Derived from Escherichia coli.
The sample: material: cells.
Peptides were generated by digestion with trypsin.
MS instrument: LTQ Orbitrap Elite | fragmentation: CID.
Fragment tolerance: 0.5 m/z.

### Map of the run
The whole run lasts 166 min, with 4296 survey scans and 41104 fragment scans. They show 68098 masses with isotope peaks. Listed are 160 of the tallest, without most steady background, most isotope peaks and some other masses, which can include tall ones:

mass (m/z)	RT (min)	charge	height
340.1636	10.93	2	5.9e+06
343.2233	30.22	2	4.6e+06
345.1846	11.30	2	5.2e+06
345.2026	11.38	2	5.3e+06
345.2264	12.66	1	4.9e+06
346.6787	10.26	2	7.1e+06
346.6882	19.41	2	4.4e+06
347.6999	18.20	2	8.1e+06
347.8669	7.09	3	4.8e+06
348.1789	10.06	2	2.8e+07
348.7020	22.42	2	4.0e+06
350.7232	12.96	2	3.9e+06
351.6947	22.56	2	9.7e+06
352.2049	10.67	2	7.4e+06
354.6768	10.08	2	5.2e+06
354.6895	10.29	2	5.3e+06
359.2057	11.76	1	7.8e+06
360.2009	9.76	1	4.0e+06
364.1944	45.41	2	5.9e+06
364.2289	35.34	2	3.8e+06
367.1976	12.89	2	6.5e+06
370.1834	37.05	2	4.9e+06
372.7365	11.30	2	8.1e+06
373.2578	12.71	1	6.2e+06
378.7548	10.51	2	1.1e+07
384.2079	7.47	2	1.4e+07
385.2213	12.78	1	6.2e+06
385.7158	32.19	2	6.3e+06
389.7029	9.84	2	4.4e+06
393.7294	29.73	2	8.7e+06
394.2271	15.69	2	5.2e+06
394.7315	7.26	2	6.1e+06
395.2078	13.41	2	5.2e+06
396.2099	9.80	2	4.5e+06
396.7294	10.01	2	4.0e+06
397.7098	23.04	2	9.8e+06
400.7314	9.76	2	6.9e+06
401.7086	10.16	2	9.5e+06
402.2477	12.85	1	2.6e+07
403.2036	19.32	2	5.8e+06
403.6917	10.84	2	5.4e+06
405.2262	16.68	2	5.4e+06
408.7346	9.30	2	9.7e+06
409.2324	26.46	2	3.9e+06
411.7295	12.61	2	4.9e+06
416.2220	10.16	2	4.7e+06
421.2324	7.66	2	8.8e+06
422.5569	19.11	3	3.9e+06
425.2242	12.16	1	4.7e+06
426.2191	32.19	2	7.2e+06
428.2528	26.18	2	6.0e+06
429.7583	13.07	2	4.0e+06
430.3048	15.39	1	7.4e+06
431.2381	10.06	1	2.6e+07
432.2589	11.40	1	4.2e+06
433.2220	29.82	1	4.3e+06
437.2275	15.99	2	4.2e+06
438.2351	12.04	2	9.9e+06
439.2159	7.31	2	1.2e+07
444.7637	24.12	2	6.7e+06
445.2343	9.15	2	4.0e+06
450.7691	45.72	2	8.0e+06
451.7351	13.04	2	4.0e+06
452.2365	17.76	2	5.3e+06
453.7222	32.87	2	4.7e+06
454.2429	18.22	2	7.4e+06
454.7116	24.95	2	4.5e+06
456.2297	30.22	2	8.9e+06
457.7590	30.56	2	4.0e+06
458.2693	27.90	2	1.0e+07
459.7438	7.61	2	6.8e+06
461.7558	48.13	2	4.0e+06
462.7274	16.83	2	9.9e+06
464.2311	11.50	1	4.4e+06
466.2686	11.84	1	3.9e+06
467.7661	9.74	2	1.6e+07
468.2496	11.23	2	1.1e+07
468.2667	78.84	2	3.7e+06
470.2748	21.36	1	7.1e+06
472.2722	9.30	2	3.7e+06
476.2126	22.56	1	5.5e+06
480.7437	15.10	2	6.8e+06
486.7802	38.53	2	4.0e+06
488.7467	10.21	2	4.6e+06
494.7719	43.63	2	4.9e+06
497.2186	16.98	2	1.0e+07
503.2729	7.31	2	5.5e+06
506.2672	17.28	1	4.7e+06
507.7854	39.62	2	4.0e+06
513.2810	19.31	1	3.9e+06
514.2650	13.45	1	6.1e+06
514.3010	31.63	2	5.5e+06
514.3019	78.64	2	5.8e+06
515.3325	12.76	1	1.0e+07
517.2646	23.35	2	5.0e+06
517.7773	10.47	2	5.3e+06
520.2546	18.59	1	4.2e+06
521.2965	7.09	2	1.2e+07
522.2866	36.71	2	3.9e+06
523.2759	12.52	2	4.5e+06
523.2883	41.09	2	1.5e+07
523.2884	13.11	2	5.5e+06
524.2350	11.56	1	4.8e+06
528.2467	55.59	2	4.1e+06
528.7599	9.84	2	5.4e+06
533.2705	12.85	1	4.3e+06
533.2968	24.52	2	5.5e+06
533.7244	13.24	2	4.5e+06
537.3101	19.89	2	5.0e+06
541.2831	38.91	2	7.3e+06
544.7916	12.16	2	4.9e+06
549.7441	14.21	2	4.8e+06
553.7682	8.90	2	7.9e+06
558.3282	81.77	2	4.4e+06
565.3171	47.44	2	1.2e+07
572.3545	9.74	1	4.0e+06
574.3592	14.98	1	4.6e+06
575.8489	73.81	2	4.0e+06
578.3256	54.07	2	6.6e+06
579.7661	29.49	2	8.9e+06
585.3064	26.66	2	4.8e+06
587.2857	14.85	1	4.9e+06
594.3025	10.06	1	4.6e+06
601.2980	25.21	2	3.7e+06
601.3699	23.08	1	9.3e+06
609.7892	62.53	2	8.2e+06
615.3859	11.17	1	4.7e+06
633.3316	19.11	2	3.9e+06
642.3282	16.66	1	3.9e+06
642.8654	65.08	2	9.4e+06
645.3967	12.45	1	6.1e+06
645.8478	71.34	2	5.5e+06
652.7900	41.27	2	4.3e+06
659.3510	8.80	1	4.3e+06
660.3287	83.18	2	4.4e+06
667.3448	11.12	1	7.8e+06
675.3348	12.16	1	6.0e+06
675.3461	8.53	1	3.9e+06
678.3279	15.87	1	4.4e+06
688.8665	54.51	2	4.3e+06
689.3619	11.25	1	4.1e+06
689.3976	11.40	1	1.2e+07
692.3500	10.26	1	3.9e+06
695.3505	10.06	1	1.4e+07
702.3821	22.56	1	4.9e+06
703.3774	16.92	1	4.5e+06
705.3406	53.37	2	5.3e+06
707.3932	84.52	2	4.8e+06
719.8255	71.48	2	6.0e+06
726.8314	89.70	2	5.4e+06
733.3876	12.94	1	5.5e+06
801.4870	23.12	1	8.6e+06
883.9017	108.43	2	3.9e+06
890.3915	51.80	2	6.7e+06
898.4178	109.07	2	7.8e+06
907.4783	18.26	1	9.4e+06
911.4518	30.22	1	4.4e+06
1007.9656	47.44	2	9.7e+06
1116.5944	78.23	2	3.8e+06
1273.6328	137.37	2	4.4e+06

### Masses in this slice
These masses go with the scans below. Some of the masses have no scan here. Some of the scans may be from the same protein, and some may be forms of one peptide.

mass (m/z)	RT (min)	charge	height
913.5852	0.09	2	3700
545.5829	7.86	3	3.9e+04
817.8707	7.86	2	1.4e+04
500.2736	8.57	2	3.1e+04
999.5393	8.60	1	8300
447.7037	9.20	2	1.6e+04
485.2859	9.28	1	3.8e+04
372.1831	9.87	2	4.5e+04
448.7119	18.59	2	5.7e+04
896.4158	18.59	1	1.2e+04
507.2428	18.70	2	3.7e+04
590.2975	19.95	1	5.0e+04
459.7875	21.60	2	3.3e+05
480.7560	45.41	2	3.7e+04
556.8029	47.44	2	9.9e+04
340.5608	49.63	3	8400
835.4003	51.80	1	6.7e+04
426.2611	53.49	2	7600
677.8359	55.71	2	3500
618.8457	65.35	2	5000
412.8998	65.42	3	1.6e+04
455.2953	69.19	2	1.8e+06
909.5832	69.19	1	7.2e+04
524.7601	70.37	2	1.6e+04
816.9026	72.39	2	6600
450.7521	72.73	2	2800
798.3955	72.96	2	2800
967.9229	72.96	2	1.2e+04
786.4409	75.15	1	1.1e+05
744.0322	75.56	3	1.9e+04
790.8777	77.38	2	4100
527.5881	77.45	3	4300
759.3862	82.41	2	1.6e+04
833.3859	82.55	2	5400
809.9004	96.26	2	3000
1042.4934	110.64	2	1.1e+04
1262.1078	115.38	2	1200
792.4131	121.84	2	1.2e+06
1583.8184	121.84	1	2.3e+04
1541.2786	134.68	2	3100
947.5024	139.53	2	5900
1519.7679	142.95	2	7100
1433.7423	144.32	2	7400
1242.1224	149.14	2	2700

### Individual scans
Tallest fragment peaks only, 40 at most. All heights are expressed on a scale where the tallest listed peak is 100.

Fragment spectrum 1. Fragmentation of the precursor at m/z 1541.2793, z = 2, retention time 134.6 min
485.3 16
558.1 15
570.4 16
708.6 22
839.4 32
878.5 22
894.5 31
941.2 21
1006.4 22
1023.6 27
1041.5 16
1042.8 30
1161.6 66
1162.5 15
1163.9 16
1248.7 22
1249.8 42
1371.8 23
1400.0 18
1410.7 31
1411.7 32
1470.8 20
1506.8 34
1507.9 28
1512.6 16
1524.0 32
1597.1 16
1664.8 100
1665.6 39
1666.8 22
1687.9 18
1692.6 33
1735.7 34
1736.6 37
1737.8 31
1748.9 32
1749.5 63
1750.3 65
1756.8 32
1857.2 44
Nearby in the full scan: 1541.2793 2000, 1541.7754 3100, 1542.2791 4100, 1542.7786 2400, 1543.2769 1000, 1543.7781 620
Peptide call: LQVAAGMANPSPPVGPALGQQGVNIMEFC[Carbamidomethyl]K (confidence 60%)
What each peak is:
y7	941.2
y12	1410.7
y13	1524.0
y16	1748.9
b20	1857.2
b9-NH3	839.4
b16-NH3	1470.8
b11-NH3 or y8-NH3	1023.6

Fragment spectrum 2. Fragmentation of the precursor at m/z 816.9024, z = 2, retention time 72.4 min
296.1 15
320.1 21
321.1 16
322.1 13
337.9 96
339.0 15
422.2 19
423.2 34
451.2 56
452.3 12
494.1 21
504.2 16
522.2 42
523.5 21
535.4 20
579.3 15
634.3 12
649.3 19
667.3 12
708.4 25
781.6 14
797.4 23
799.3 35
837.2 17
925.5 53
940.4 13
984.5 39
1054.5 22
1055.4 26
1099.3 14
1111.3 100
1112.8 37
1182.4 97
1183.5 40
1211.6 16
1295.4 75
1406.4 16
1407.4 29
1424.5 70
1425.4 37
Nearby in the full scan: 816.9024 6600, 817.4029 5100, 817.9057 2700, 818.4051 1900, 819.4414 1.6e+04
Peptide call: AHEIAGEEFNLSSTK (confidence 99%)
What each peak is:
y4	422.2
y5	535.4
y6	649.3
y8	925.5
y9	1054.5
y10	1111.3
y11	1182.4
y12	1295.4
y13	1424.5
y14++	781.6
b3	337.9
b4	451.2
b5	522.2
b6	579.3
b7	708.4
b8	837.2
b9	984.5
b11	1211.6
b3-H2O	320.1
b5-H2O	504.2
a4	423.2
a5	494.1
b4 iso1	452.3
y11 iso1	1183.5
y13 iso1	1425.4

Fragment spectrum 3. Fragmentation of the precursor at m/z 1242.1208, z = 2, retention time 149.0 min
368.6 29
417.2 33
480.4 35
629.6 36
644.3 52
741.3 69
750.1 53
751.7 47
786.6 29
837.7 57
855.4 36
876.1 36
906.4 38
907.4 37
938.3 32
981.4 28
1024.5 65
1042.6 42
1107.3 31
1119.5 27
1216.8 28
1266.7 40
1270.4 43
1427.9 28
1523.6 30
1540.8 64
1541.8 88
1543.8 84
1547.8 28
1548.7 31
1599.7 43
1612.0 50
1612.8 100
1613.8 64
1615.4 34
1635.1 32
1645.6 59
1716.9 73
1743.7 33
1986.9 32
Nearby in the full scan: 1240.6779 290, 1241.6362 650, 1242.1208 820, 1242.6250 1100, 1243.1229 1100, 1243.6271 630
Peptide call: AIDQAELMADC[Carbamidomethyl]QISSVYLALSGK (confidence 60%)
What each peak is:
y10	1024.5
y14	1540.8
y15	1612.0
b7	741.3
y11-H2O	1119.5
y14-NH3	1523.6
b8-NH3	855.4

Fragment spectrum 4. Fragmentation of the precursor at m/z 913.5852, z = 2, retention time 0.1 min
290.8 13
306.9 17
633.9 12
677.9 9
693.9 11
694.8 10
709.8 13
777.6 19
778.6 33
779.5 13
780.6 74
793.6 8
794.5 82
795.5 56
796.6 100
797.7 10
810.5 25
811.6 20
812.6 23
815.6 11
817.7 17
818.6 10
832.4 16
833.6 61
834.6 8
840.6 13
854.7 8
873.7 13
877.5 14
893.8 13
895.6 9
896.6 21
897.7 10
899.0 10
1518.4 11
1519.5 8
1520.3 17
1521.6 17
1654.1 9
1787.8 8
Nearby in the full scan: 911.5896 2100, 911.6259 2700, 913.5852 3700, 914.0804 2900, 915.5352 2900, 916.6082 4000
Peptide call: unassigned

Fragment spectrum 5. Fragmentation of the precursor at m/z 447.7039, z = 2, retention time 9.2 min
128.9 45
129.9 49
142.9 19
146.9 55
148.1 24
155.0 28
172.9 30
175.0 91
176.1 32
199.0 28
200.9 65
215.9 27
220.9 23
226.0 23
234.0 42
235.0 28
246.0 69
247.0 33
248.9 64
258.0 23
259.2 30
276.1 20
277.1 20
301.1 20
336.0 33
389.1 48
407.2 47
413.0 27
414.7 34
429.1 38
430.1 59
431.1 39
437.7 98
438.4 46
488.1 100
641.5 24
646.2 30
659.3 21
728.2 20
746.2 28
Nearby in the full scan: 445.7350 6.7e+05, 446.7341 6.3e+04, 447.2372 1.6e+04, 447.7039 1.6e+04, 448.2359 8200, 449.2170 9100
Peptide call: [Gln->pyro-Glu]-QHSAPKDE (confidence 98%)
What each peak is:
y4	488.1
y6	646.2
b2	248.9
b3	336.0
b4	407.2
a2	220.9
prec-H2O++	438.4

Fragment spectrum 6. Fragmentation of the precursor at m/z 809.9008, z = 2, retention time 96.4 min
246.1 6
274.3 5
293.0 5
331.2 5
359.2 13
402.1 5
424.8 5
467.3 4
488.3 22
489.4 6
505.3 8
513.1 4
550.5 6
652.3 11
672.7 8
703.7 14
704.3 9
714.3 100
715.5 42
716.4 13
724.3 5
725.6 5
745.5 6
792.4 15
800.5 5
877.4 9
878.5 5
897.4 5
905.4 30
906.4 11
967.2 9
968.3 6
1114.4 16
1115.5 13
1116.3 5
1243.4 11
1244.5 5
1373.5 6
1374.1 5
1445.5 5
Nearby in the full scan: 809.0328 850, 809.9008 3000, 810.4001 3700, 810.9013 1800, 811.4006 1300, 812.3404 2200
Peptide call: VLYEM[Oxidation]D[Dehydrated]GVPEELAR (confidence 85%)
What each peak is:
y2	246.1
y3	359.2
y4	488.3
y6	714.3
y9	967.2
y10	1114.4
y11	1243.4
y12++	703.7
b4	505.3
b5	652.3
b8	905.4
b12	1373.5
a8	877.4
y4 iso1	489.4
b8 iso1	906.4
y9 iso1	968.3
y10 iso1	1115.5
y11 iso1	1244.5

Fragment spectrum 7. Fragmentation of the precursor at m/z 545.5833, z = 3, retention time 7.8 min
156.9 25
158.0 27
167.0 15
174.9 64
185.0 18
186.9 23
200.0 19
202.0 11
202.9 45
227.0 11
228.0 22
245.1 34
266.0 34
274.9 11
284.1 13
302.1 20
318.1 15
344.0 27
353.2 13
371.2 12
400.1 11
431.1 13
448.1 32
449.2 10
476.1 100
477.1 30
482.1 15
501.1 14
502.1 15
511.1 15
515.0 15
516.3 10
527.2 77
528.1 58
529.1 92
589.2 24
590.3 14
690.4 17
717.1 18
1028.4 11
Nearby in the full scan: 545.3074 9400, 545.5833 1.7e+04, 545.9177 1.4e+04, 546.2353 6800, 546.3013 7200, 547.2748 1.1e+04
Peptide call: SDDNSHSSDTISNKK (confidence 90%)
What each peak is:
y2	274.9
y4	476.1
y5	589.2
y6	690.4
y13++	717.1
b2	202.9
b3	318.1
y3-H2O	371.2
b2-H2O	185.0
b5-H2O	501.1
b5-NH3	502.1
a2	174.9
y4 iso1	477.1

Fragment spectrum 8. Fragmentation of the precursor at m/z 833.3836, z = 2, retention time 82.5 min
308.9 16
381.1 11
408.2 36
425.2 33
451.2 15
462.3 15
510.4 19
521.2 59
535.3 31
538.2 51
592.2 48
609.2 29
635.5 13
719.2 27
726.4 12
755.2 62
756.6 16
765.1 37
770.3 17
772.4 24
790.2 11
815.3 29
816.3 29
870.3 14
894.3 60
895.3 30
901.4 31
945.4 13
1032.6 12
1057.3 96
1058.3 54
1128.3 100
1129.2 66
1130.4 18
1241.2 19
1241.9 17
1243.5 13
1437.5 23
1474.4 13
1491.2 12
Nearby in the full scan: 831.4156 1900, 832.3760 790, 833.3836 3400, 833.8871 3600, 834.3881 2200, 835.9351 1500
Peptide call: NNPVIAYEDDC[Carbamidomethyl]VTR (confidence 99%)
What each peak is:
y4	535.3
y6	765.1
y7	894.3
y8	1057.3
y9	1128.3
y10	1241.2
y12	1437.5
y12++	719.2
b4	425.2
b5	538.2
b6	609.2
b7	772.4
b8	901.4
b3-NH3	308.9
b4-NH3	408.2
b5-NH3	521.2
b6-NH3	592.2
b13-NH3	1474.4
y7 iso1	895.3
y8 iso1	1058.3
y9 iso1	1129.2

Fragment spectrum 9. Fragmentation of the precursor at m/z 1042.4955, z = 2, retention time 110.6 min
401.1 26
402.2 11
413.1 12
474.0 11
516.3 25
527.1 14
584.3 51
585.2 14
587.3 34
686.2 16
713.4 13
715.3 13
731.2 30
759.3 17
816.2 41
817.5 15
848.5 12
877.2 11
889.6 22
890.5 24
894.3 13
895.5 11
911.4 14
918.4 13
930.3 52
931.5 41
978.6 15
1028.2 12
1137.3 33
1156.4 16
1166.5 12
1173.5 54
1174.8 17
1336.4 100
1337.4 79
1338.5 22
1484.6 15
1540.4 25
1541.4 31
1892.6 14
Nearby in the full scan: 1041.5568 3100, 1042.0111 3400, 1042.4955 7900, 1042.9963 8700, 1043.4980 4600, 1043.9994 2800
Peptide call: QTSLNGFYQDNGGDADLLR (confidence 99%)
What each peak is:
y3	401.1
y4	516.3
y5	587.3
y7	759.3
y8	816.2
y9	930.3
y11	1173.5
y12	1336.4
y14	1540.4
y18++	978.6
b8	911.4
y10-NH3	1028.2
y11-NH3	1156.4
b4-NH3	413.1
b5-NH3	527.1
b6-NH3	584.3
b7-NH3	731.2
b8-NH3	894.3
b10-NH3	1137.3
b18-NH3	1892.6
b6-NH3 iso1	585.2
y12 iso1	1337.4

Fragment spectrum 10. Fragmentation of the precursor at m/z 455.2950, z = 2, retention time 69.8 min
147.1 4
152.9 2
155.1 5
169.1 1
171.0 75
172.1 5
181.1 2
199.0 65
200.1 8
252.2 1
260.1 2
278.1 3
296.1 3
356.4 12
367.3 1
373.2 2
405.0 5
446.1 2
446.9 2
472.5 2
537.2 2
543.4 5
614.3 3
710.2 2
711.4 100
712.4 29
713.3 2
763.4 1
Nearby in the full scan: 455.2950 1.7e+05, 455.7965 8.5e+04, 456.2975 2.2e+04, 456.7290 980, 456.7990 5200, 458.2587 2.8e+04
Peptide call: TPPAAVLLK (confidence 99%)
What each peak is:
y1	147.1
y2	260.1
y3	373.2
y5	543.4
y6	614.3
y7	711.4
y8++	405.0
b2	199.0
b3	296.1
b8	763.4
b3-H2O	278.1
a2	171.0
y7++ or y3-NH3	356.4
prec-H2O++	446.1
y7 iso1	712.4

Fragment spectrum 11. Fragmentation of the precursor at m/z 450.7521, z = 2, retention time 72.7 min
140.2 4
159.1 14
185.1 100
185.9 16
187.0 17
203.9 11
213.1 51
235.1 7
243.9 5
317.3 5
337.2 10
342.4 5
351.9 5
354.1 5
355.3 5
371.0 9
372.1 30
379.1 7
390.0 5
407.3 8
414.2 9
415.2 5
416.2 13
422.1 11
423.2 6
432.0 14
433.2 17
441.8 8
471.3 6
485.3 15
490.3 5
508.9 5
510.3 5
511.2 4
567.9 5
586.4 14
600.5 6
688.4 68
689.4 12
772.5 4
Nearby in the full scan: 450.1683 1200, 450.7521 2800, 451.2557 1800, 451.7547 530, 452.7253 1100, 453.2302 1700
Peptide call: AGWTLPAGK (confidence 99%)
What each peak is:
y4	372.1
y5	485.3
y6	586.4
y7	772.5
b4	416.2
prec-H2O++	441.8
imm. W	159.1

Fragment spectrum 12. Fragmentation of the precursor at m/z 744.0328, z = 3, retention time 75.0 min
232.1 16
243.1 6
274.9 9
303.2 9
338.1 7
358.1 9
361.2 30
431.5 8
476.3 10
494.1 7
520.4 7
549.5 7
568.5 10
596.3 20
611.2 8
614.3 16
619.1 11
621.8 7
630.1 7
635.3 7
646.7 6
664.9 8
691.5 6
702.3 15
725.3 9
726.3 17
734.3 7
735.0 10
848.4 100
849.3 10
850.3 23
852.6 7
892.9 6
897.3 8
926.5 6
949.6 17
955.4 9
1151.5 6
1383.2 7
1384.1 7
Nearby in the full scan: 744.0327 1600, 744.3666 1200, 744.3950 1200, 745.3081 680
Peptide call: VKAQGNMPAYGYTPPYTDGAK at M+1 (confidence 85%)
What each peak is:
y3	274.9
y8	848.4
y9	949.6
y13++	702.3
b9	897.3
b13++	691.5
y7-NH3	734.3
y11-H2O	1151.5
y17-H2O++	892.9
y8 iso1	849.3

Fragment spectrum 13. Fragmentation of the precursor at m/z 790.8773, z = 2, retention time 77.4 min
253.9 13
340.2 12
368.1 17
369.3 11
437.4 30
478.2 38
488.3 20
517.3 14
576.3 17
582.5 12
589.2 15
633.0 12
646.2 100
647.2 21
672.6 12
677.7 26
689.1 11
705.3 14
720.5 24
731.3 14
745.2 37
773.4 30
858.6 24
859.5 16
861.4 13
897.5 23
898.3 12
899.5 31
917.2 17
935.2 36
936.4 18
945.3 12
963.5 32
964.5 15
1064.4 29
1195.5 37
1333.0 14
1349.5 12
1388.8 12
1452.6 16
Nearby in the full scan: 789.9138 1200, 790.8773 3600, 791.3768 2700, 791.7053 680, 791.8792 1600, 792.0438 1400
Peptide call: KAADMTGADIEAMTR (confidence 90%)
What each peak is:
y4	478.2
y6	720.5
y9	963.5
y10	1064.4
y11	1195.5
y14	1452.6
b5	517.3
b9	861.4
y9-H2O	945.3
b4-H2O	368.1
y5-H2O or y11-H2O++	589.2
y9 iso1	964.5

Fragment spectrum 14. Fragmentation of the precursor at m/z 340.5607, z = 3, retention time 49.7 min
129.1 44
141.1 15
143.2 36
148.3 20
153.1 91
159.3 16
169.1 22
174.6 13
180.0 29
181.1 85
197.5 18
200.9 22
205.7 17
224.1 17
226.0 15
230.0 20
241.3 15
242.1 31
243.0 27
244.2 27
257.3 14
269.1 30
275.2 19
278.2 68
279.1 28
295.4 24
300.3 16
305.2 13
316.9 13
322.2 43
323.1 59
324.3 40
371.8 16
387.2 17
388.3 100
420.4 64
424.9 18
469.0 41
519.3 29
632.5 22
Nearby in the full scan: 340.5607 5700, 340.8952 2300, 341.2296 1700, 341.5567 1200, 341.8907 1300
Peptide call: T[Dehydrated]PPAAVLLKK (confidence 90%)
What each peak is:
y2	275.2
y3	388.3
y7++	371.8
y8++	420.4
y9++	469.0
b2	181.1
b3	278.2
b6	519.3
b7	632.5
b7++	316.9
y1-H2O	129.1
y2-H2O	257.3
a2	153.1

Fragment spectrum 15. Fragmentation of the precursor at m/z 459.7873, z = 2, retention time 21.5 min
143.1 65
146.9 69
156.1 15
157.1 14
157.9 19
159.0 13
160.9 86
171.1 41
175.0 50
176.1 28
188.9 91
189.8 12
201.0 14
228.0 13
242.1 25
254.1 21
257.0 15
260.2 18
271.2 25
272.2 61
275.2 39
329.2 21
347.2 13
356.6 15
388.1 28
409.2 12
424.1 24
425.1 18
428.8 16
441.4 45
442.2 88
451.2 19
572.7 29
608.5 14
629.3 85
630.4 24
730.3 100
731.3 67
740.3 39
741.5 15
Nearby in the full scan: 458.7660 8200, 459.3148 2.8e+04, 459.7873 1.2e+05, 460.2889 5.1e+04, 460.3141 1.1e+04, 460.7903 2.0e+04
Peptide call: TSTGLALKK (confidence 99%)
What each peak is:
y1	146.9
y2	275.2
y3	388.1
y6	629.3
y7	730.3
y8++	409.2
b2	188.9
b4	347.2
y2-H2O	257.0
b2-H2O	171.1
a2	160.9
y6 iso1	630.4

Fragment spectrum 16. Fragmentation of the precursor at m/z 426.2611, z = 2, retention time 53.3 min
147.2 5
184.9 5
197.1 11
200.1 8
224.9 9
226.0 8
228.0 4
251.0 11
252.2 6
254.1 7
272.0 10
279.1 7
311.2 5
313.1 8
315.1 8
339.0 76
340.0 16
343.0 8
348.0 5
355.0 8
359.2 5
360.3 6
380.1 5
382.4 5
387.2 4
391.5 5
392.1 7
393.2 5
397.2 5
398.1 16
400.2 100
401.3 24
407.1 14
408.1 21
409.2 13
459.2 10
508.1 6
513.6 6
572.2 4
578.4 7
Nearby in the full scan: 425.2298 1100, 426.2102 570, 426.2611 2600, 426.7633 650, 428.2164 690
Peptide call: [Gln->pyro-Glu]-QLNIPRK (confidence 90%)
What each peak is:
y1	147.2
y3	400.2
b2	224.9
b3	339.0
a2	197.1
a3	311.2
y3 iso1	401.3

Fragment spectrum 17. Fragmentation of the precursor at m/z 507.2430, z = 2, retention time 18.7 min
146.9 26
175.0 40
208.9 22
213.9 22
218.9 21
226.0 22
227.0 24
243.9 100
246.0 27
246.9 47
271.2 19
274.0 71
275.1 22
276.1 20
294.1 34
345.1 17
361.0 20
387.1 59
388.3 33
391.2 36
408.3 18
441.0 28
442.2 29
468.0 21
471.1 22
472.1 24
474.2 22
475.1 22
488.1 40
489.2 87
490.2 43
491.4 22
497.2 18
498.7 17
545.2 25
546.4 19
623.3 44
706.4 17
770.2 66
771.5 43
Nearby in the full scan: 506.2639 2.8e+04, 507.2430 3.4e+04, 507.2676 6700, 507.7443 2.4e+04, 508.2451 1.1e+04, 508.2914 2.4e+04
Peptide call: DQFNSM[Oxidation]KK (confidence 95%)
What each peak is:
y1	146.9
y5	623.3
y6	770.2
b2	243.9
b3	391.2
b2-H2O	226.0
b2-NH3	227.0

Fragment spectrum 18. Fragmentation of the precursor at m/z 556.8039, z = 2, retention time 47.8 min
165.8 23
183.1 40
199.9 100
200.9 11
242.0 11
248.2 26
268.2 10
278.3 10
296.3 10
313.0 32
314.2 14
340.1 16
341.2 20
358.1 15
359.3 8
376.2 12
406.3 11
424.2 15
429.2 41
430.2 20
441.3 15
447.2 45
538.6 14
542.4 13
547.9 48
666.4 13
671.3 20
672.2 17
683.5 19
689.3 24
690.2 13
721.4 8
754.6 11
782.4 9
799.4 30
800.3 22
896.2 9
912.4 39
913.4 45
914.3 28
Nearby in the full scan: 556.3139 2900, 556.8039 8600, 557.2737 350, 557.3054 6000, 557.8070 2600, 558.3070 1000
Peptide call: AQLQ[Ammonia-loss]EIAQTK (confidence 70%); alternatively AQLQEIAQ[Ammonia-loss]TK (confidence 5%)
Too few site-determining ions to place the modification firmly.
What each peak is (top candidate):
y2	248.2
y3	376.2
y4	447.2
y6	689.3
y8	913.4
b2	199.9
b3	313.0
b4	424.2
b6	666.4
y3-H2O	358.1
y4-H2O	429.2
y6-H2O	671.3
b2-NH3	183.1
b4-H2O	406.3
prec-H2O++	547.9
y6 iso1	690.2
y8 iso1	914.3

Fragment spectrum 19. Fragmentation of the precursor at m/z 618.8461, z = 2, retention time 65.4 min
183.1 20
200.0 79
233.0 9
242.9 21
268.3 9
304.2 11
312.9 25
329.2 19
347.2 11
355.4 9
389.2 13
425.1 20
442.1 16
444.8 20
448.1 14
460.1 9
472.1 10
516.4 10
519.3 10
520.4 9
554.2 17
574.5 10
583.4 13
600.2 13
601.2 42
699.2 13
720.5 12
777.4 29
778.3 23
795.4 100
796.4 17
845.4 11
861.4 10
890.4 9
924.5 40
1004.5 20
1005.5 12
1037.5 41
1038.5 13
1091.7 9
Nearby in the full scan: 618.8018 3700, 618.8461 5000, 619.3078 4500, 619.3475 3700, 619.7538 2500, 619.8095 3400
Peptide call: AQIEPLHAMVK (confidence 99%)
What each peak is:
y4	448.1
y7	795.4
y8	924.5
y9	1037.5
y9++	519.3
y10++	583.4
b2	200.0
b4	442.1
y7-H2O	777.4
b2-NH3	183.1
b4-NH3	425.1
y7 iso1	796.4
y9 iso1	1038.5

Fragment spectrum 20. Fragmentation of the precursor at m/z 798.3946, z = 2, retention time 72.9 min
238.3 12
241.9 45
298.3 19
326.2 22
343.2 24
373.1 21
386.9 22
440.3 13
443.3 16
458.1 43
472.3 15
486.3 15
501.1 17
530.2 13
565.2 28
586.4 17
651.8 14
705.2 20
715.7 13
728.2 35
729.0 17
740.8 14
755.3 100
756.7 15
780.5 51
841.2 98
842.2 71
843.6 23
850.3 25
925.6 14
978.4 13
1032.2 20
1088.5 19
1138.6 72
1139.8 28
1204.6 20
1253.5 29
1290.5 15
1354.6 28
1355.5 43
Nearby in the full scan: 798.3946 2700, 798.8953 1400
Peptide call: LQTDPTVIYGM[Oxidation]GER (confidence 99%)
What each peak is:
y5	565.2
y6	728.2
y7	841.2
y10	1138.6
y11	1253.5
y12	1354.6
b2	241.9
b3	343.2
b4	458.1
b7	755.3
b10	1088.5
b3-NH3	326.2
b4-H2O	440.3
b8-H2O	850.3
y6 iso1	729.0

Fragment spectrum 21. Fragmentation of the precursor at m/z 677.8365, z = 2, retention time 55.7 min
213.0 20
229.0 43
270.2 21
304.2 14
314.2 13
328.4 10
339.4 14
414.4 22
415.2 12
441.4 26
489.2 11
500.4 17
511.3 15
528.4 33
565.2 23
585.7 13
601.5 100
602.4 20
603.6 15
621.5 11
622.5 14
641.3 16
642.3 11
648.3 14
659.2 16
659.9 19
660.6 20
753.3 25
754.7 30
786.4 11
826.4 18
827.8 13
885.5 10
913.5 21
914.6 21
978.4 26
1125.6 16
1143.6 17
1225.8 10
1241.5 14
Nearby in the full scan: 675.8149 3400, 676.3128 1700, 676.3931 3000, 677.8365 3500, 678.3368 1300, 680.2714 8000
Peptide call: IPDDSPQPKLDE at M+1 (confidence 99%)
What each peak is:
y5	601.5
y7	826.4
y8	913.5
y10	1143.6
b4	441.4
b5	528.4
b7	753.3
b9	978.4
y10-H2O	1125.6
a5	500.4
y5 iso1	602.4

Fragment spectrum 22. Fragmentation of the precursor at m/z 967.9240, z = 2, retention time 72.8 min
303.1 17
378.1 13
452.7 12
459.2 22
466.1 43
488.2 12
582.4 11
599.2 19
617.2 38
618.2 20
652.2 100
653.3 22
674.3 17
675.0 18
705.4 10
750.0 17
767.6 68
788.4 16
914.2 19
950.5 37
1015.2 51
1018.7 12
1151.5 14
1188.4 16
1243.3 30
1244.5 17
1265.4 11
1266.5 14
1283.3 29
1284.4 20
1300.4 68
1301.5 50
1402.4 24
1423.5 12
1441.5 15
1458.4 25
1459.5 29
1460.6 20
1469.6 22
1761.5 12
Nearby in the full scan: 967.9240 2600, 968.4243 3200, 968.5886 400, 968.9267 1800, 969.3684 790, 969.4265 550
Peptide call: GGGFSAGTGGGNTFDGEYQR (confidence 90%)
What each peak is:
y2	303.1
y3	466.1
y5	652.2
y7	914.2
y8	1015.2
y11	1243.3
y12	1300.4
y14	1458.4
b15	1283.3
b17	1469.6
y6-NH3	750.0
b6-H2O	459.2
b8-H2O	617.2
b15-H2O	1265.4
b15-NH3	1266.5
a5	378.1
y14-NH3 or a17	1441.5
b8-H2O iso1	618.2
y5 iso1	653.3
y11 iso1	1244.5
b15 iso1	1284.4
y12 iso1	1301.5

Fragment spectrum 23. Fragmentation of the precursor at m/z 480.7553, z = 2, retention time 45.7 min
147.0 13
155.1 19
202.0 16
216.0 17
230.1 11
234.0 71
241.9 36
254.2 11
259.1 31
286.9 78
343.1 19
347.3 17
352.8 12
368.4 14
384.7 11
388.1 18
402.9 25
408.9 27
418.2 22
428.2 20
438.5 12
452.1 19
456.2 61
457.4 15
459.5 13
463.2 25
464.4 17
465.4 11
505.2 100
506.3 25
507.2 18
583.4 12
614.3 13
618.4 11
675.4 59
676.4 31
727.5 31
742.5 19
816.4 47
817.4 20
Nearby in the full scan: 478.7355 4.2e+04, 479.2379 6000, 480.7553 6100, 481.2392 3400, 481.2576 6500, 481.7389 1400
Peptide call: SGD[Dehydrated]TLSAISK (confidence 60%); alternatively SGDT[Dehydrated]LSAISK (confidence 25%)
Too few site-determining ions to place the modification firmly.
What each peak is (top candidate):
y1	147.0
y2	234.0
y3	347.3
y4	418.2
y5	505.2
y6	618.4
y8	816.4
y8++	408.9
b3	241.9
b4	343.1
b5	456.2
b7	614.3
y2-H2O	216.0
a5 or y9-H2O++	428.2
y5 iso1	506.3
y8 iso1	817.4

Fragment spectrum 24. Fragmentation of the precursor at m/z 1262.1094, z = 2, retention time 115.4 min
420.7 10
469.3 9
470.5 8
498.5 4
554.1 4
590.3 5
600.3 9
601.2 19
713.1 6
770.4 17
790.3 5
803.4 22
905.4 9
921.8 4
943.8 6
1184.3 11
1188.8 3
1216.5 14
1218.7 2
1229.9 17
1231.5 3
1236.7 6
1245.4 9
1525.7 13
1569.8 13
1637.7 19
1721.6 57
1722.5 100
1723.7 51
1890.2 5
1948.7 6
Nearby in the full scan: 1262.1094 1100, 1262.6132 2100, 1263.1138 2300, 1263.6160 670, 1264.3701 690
Peptide call: no confident match

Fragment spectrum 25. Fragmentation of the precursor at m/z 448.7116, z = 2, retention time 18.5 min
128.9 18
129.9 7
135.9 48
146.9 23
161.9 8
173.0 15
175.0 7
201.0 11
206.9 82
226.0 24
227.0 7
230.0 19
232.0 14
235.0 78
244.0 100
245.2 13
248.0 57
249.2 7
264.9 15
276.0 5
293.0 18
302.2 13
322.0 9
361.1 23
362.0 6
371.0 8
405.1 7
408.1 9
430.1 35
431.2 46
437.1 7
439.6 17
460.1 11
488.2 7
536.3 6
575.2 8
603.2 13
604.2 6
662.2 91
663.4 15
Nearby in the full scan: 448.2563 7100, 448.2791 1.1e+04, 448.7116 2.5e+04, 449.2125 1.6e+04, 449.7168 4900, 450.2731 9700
Peptide call: YASDVEGR (confidence 99%)
What each peak is:
y1	175.0
y2	232.0
y3	361.1
y4	460.1
y5	575.2
y6	662.2
b2	235.0
b3	322.0
b4	437.1
b5	536.3
a2	206.9
prec-H2O++	439.6
y3 iso1	362.0
y6 iso1	663.4

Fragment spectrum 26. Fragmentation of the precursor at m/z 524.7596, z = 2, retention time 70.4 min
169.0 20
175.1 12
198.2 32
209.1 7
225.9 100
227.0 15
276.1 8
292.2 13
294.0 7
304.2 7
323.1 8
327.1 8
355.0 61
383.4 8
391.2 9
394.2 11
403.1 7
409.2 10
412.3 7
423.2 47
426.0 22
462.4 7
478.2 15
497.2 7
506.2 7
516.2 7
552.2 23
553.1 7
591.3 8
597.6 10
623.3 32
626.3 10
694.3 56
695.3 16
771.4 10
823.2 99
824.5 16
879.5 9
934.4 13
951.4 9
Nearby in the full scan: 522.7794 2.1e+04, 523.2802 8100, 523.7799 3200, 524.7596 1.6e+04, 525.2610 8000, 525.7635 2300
Peptide call: QPEALGYDR (confidence 70%); alternatively PQEALGYDR (confidence 25%)
These differ by one swap of neighbours.
What each peak is (top candidate):
y1	175.1
y5	623.3
y6	694.3
y7	823.2
y7++	412.3
b2	225.9
b3	355.0
b4	426.0
y7-H2O++	403.1
b2-NH3	209.1
a2	198.2
a3	327.1
y6 iso1	695.3

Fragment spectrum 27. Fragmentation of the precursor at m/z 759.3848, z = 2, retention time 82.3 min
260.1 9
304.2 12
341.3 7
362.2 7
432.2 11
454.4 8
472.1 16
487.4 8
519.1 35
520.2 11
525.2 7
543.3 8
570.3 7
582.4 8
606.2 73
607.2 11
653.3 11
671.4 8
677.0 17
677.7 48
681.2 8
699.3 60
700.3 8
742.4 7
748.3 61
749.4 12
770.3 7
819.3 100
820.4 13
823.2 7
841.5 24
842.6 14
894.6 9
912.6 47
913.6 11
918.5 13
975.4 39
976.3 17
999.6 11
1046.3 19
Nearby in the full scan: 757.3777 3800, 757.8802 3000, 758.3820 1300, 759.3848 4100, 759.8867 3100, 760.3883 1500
Peptide call: SGDVLAGVAAASSQER (confidence 99%)
What each peak is:
y2	304.2
y3	432.2
y4	519.1
y5	606.2
y7	748.3
y8	819.3
y9	918.5
y10	975.4
y11	1046.3
b3	260.1
b5	472.1
b6	543.3
b8	699.3
b9	770.3
b10	841.5
b11	912.6
b12	999.6
b4-H2O	341.3
b6-H2O	525.2
b7-H2O	582.4
b8-H2O	681.2
b10-H2O	823.2
a9	742.4
y4 iso1	520.2
y5 iso1	607.2
b8 iso1	700.3
y7 iso1	749.4
y8 iso1	820.4
b10 iso1	842.6
b11 iso1	913.6
y10 iso1	976.3

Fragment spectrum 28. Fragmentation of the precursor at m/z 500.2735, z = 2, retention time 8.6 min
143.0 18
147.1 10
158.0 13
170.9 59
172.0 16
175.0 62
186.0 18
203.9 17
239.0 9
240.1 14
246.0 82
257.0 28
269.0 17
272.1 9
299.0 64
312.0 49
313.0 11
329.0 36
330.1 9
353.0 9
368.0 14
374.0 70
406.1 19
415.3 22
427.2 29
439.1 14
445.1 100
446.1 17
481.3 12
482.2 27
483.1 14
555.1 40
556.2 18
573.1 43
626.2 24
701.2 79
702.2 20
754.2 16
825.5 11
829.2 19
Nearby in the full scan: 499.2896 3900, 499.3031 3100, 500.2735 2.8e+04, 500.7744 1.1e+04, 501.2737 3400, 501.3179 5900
Peptide call: AVQQQAQAR (confidence 99%)
What each peak is:
y1	175.0
y2	246.0
y3	374.0
y4	445.1
y5	573.1
y6	701.2
y7	829.2
y7++	415.3
b2	170.9
b3	299.0
b4	427.2
b5	555.1
b6	626.2
b7	754.2
y1-NH3	158.0
a2	143.0
y4 iso1	446.1
b5 iso1	556.2
y6 iso1	702.2

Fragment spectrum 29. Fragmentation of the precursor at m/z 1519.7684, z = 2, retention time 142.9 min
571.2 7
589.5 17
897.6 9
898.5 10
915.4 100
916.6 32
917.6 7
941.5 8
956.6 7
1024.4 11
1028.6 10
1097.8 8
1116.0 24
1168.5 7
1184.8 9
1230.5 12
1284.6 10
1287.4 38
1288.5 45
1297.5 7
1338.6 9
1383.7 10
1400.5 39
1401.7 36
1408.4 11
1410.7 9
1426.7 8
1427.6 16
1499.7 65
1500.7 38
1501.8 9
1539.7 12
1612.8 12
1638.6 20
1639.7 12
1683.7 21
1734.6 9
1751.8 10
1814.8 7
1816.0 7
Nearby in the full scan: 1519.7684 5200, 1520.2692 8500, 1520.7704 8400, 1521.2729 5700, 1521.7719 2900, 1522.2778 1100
Peptide call: LEIIDNPNDAEMAIVLGDSIPNDSALNGK (confidence 90%)
What each peak is:
y6	589.5
y9	915.4
y10	1028.6
y12	1230.5
y13	1287.4
y14	1400.5
y15	1499.7
y16	1612.8
y17	1683.7
y18	1814.8
b9	1024.4
b13	1426.7
b14	1539.7
b15	1638.6
b16	1751.8
y6-H2O	571.2
y14-NH3	1383.7
b12-NH3	1338.6
b13-H2O	1408.4
b16-NH3	1734.6
y14 iso1	1401.7
y15 iso1	1500.7
b15 iso1	1639.7
y18 iso1	1816.0

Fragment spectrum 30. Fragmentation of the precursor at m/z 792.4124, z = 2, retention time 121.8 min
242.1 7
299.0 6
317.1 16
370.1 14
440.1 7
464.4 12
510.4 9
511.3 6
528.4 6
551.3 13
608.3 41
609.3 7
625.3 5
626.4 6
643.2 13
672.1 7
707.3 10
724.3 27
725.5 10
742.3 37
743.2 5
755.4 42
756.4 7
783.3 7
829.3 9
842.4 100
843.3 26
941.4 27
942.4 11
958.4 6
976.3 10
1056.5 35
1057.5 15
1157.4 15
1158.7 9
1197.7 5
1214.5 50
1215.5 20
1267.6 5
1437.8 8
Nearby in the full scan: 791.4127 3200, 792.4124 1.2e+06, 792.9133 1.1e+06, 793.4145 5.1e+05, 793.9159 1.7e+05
Peptide call: GLAQGTDVSFGSFGLK (confidence 99%)
What each peak is:
y3	317.1
y4	464.4
y5	551.3
y6	608.3
y7	755.4
y8	842.4
y9	941.4
y10	1056.5
y11	1157.4
y12	1214.5
y13++	672.1
y14++	707.3
b4	370.1
b6	528.4
b7	643.2
b8	742.3
b9	829.3
b10	976.3
b13	1267.6
b15	1437.8
y3-H2O	299.0
b7-H2O	625.3
b7-NH3	626.4
b8-H2O	724.3
b10-H2O	958.4
prec-H2O++	783.3
y6 iso1	609.3
b8 iso1	743.2
y7 iso1	756.4
y8 iso1	843.3
y9 iso1	942.4
y10 iso1	1057.5
y12 iso1	1215.5

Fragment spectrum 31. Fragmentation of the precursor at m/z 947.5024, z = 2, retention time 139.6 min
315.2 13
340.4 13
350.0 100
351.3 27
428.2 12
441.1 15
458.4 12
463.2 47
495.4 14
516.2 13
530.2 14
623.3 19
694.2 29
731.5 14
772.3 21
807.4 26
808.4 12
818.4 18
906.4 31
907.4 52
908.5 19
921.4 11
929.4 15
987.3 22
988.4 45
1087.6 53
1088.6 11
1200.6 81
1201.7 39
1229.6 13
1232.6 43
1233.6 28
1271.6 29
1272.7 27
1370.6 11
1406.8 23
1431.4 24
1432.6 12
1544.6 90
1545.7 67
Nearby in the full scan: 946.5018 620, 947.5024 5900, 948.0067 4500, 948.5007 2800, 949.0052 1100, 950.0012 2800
Peptide call: AM[Oxidation]VSKGDLGLVIAC[Carbamidomethyl]LPYA (confidence 90%)
What each peak is:
y3	350.0
y4	463.2
y5	623.3
y6	694.2
y7	807.4
y8	906.4
b8	818.4
b10	988.4
b11	1087.6
b12	1200.6
b13	1271.6
b15	1544.6
b5-NH3	516.2
y7 iso1	808.4
b11 iso1	1088.6
b12 iso1	1201.7
b13 iso1	1272.7
b15 iso1	1545.7

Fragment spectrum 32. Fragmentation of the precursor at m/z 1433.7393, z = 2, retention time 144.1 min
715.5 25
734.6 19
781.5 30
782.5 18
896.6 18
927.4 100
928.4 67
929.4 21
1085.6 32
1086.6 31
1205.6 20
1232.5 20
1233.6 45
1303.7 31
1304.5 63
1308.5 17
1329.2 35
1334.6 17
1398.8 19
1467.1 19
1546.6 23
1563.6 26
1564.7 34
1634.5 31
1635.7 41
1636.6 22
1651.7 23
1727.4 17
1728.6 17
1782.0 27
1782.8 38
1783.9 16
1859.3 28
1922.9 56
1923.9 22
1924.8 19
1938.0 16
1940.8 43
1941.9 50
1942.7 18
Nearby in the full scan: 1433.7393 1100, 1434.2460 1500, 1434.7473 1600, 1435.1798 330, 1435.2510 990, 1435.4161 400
Peptide call: VIPYAGNVVTSDIAYAFGTPPSDAEAIK (confidence 90%)
What each peak is:
y9	927.4
y11	1085.6
y12	1232.5
y13	1303.7
b7	715.5
b15	1563.6
b17	1782.0
b9-NH3	896.6
b15-NH3	1546.6
y9 iso1	928.4

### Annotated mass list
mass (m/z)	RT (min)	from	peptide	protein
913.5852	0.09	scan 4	unknown	-
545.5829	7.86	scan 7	SDDNSHSSDTISNKK	corC
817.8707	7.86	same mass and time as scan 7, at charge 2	SDDNSHSSDTISNKK	corC
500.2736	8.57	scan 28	AVQQQAQAR	fliF
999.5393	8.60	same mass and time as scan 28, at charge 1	AVQQQAQAR	fliF
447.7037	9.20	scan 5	[Gln->pyro-Glu]-QHSAPKDE	phoQ
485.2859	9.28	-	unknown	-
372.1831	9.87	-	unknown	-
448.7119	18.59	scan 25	YASDVEGR	fliF
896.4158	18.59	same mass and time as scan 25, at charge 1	YASDVEGR	fliF
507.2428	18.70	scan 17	DQFNSM[Oxidation]KK	cydA
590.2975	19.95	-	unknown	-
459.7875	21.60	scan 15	TSTGLALKK	fruA
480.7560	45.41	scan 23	SGD[Dehydrated]TLSAISK (site uncertain)	kbp
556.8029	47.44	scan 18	AQLQ[Ammonia-loss]EIAQTK (uncertain)	rplK, if the peptide is right
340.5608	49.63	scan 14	T[Dehydrated]PPAAVLLKK	rplK
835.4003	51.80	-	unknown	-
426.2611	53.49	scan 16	[Gln->pyro-Glu]-QLNIPRK	polA
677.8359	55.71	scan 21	IPDDSPQPKLDE at M+1	corC
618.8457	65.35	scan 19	AQIEPLHAMVK	polA
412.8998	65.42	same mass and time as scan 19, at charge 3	AQIEPLHAMVK	polA
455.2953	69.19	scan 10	TPPAAVLLK	rplK
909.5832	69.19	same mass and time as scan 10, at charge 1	TPPAAVLLK	rplK
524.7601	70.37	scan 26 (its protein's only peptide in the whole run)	QPEALGYDR (uncertain)	Exonuclease (A0AAN1AJN5), if the peptide is right (rests on one peptide)
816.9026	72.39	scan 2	AHEIAGEEFNLSSTK	polA
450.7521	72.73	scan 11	AGWTLPAGK	nikA
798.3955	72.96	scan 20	LQTDPTVIYGM[Oxidation]GER	mltG
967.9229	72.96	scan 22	GGGFSAGTGGGNTFDGEYQR	fxsA
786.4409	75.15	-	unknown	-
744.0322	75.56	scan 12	VKAQGNMPAYGYTPPYTDGAK at M+1	oppA
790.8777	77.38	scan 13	KAADMTGADIEAMTR	rplK
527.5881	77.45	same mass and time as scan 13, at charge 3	KAADMTGADIEAMTR	rplK
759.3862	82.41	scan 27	SGDVLAGVAAASSQER	eutB
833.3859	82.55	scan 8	NNPVIAYEDDC[Carbamidomethyl]VTR	eutB
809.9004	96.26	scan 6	VLYEM[Oxidation]D[Dehydrated]GVPEELAR	rplP
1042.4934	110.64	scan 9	QTSLNGFYQDNGGDADLLR	zapD
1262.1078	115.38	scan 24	unknown	-
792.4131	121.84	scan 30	GLAQGTDVSFGSFGLK	rplP
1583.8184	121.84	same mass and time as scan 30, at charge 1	GLAQGTDVSFGSFGLK	rplP
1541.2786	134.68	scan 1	LQVAAGMANPSPPVGPALGQQGVNIMEFC[Carbamidomethyl]K (uncertain)	rplK, if the peptide is right
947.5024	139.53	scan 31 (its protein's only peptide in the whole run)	AM[Oxidation]VSKGDLGLVIAC[Carbamidomethyl]LPYA	rpmI (rests on one peptide)
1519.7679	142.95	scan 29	LEIIDNPNDAEMAIVLGDSIPNDSALNGK	fruA
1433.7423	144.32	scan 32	VIPYAGNVVTSDIAYAFGTPPSDAEAIK	ftsA
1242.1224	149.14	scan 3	AIDQAELMADC[Carbamidomethyl]QISSVYLALSGK (uncertain)	ftsA, if the peptide is right

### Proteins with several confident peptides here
- Scans 2, 16 and 19: 3 peptides of DNA polymerase I (polA, P00582). These scans cover residues 90-100, 570-584 and 776-782 of its 928 residues.
- Scans 6 and 30: 2 peptides of Large ribosomal subunit protein uL16 (rplP, P0ADY9). These scans cover residues 19-34 and 101-114 of its 136 residues.
- Scans 7 and 21: 2 peptides of Magnesium and cobalt efflux protein CorC (corC, P0AE80). These scans cover residues 2-16 and 281-292 of its 292 residues.
- Scans 8 and 27: 2 peptides of Ethanolamine ammonia-lyase large subunit (eutB, P0AEJ7). These scans cover residues 29-44 and 61-74 of its 453 residues.
- Scans 10, 13 and 14: 3 peptides of Large ribosomal subunit protein uL11 (rplK, P0A7J9). These scans cover residues 73-82 and 113-127 of its 142 residues. Scans 1 and 18 may belong here too.
- Scans 15 and 29: 2 peptides of PTS system fructose-specific EIIB'BC component (fruA, P20966). These scans cover residues 32-60 and 183-191 of its 563 residues.
- Scans 25 and 28: 2 peptides of Flagellar M-ring protein (fliF, P25798). These scans cover residues 234-241 and 485-493 of its 552 residues.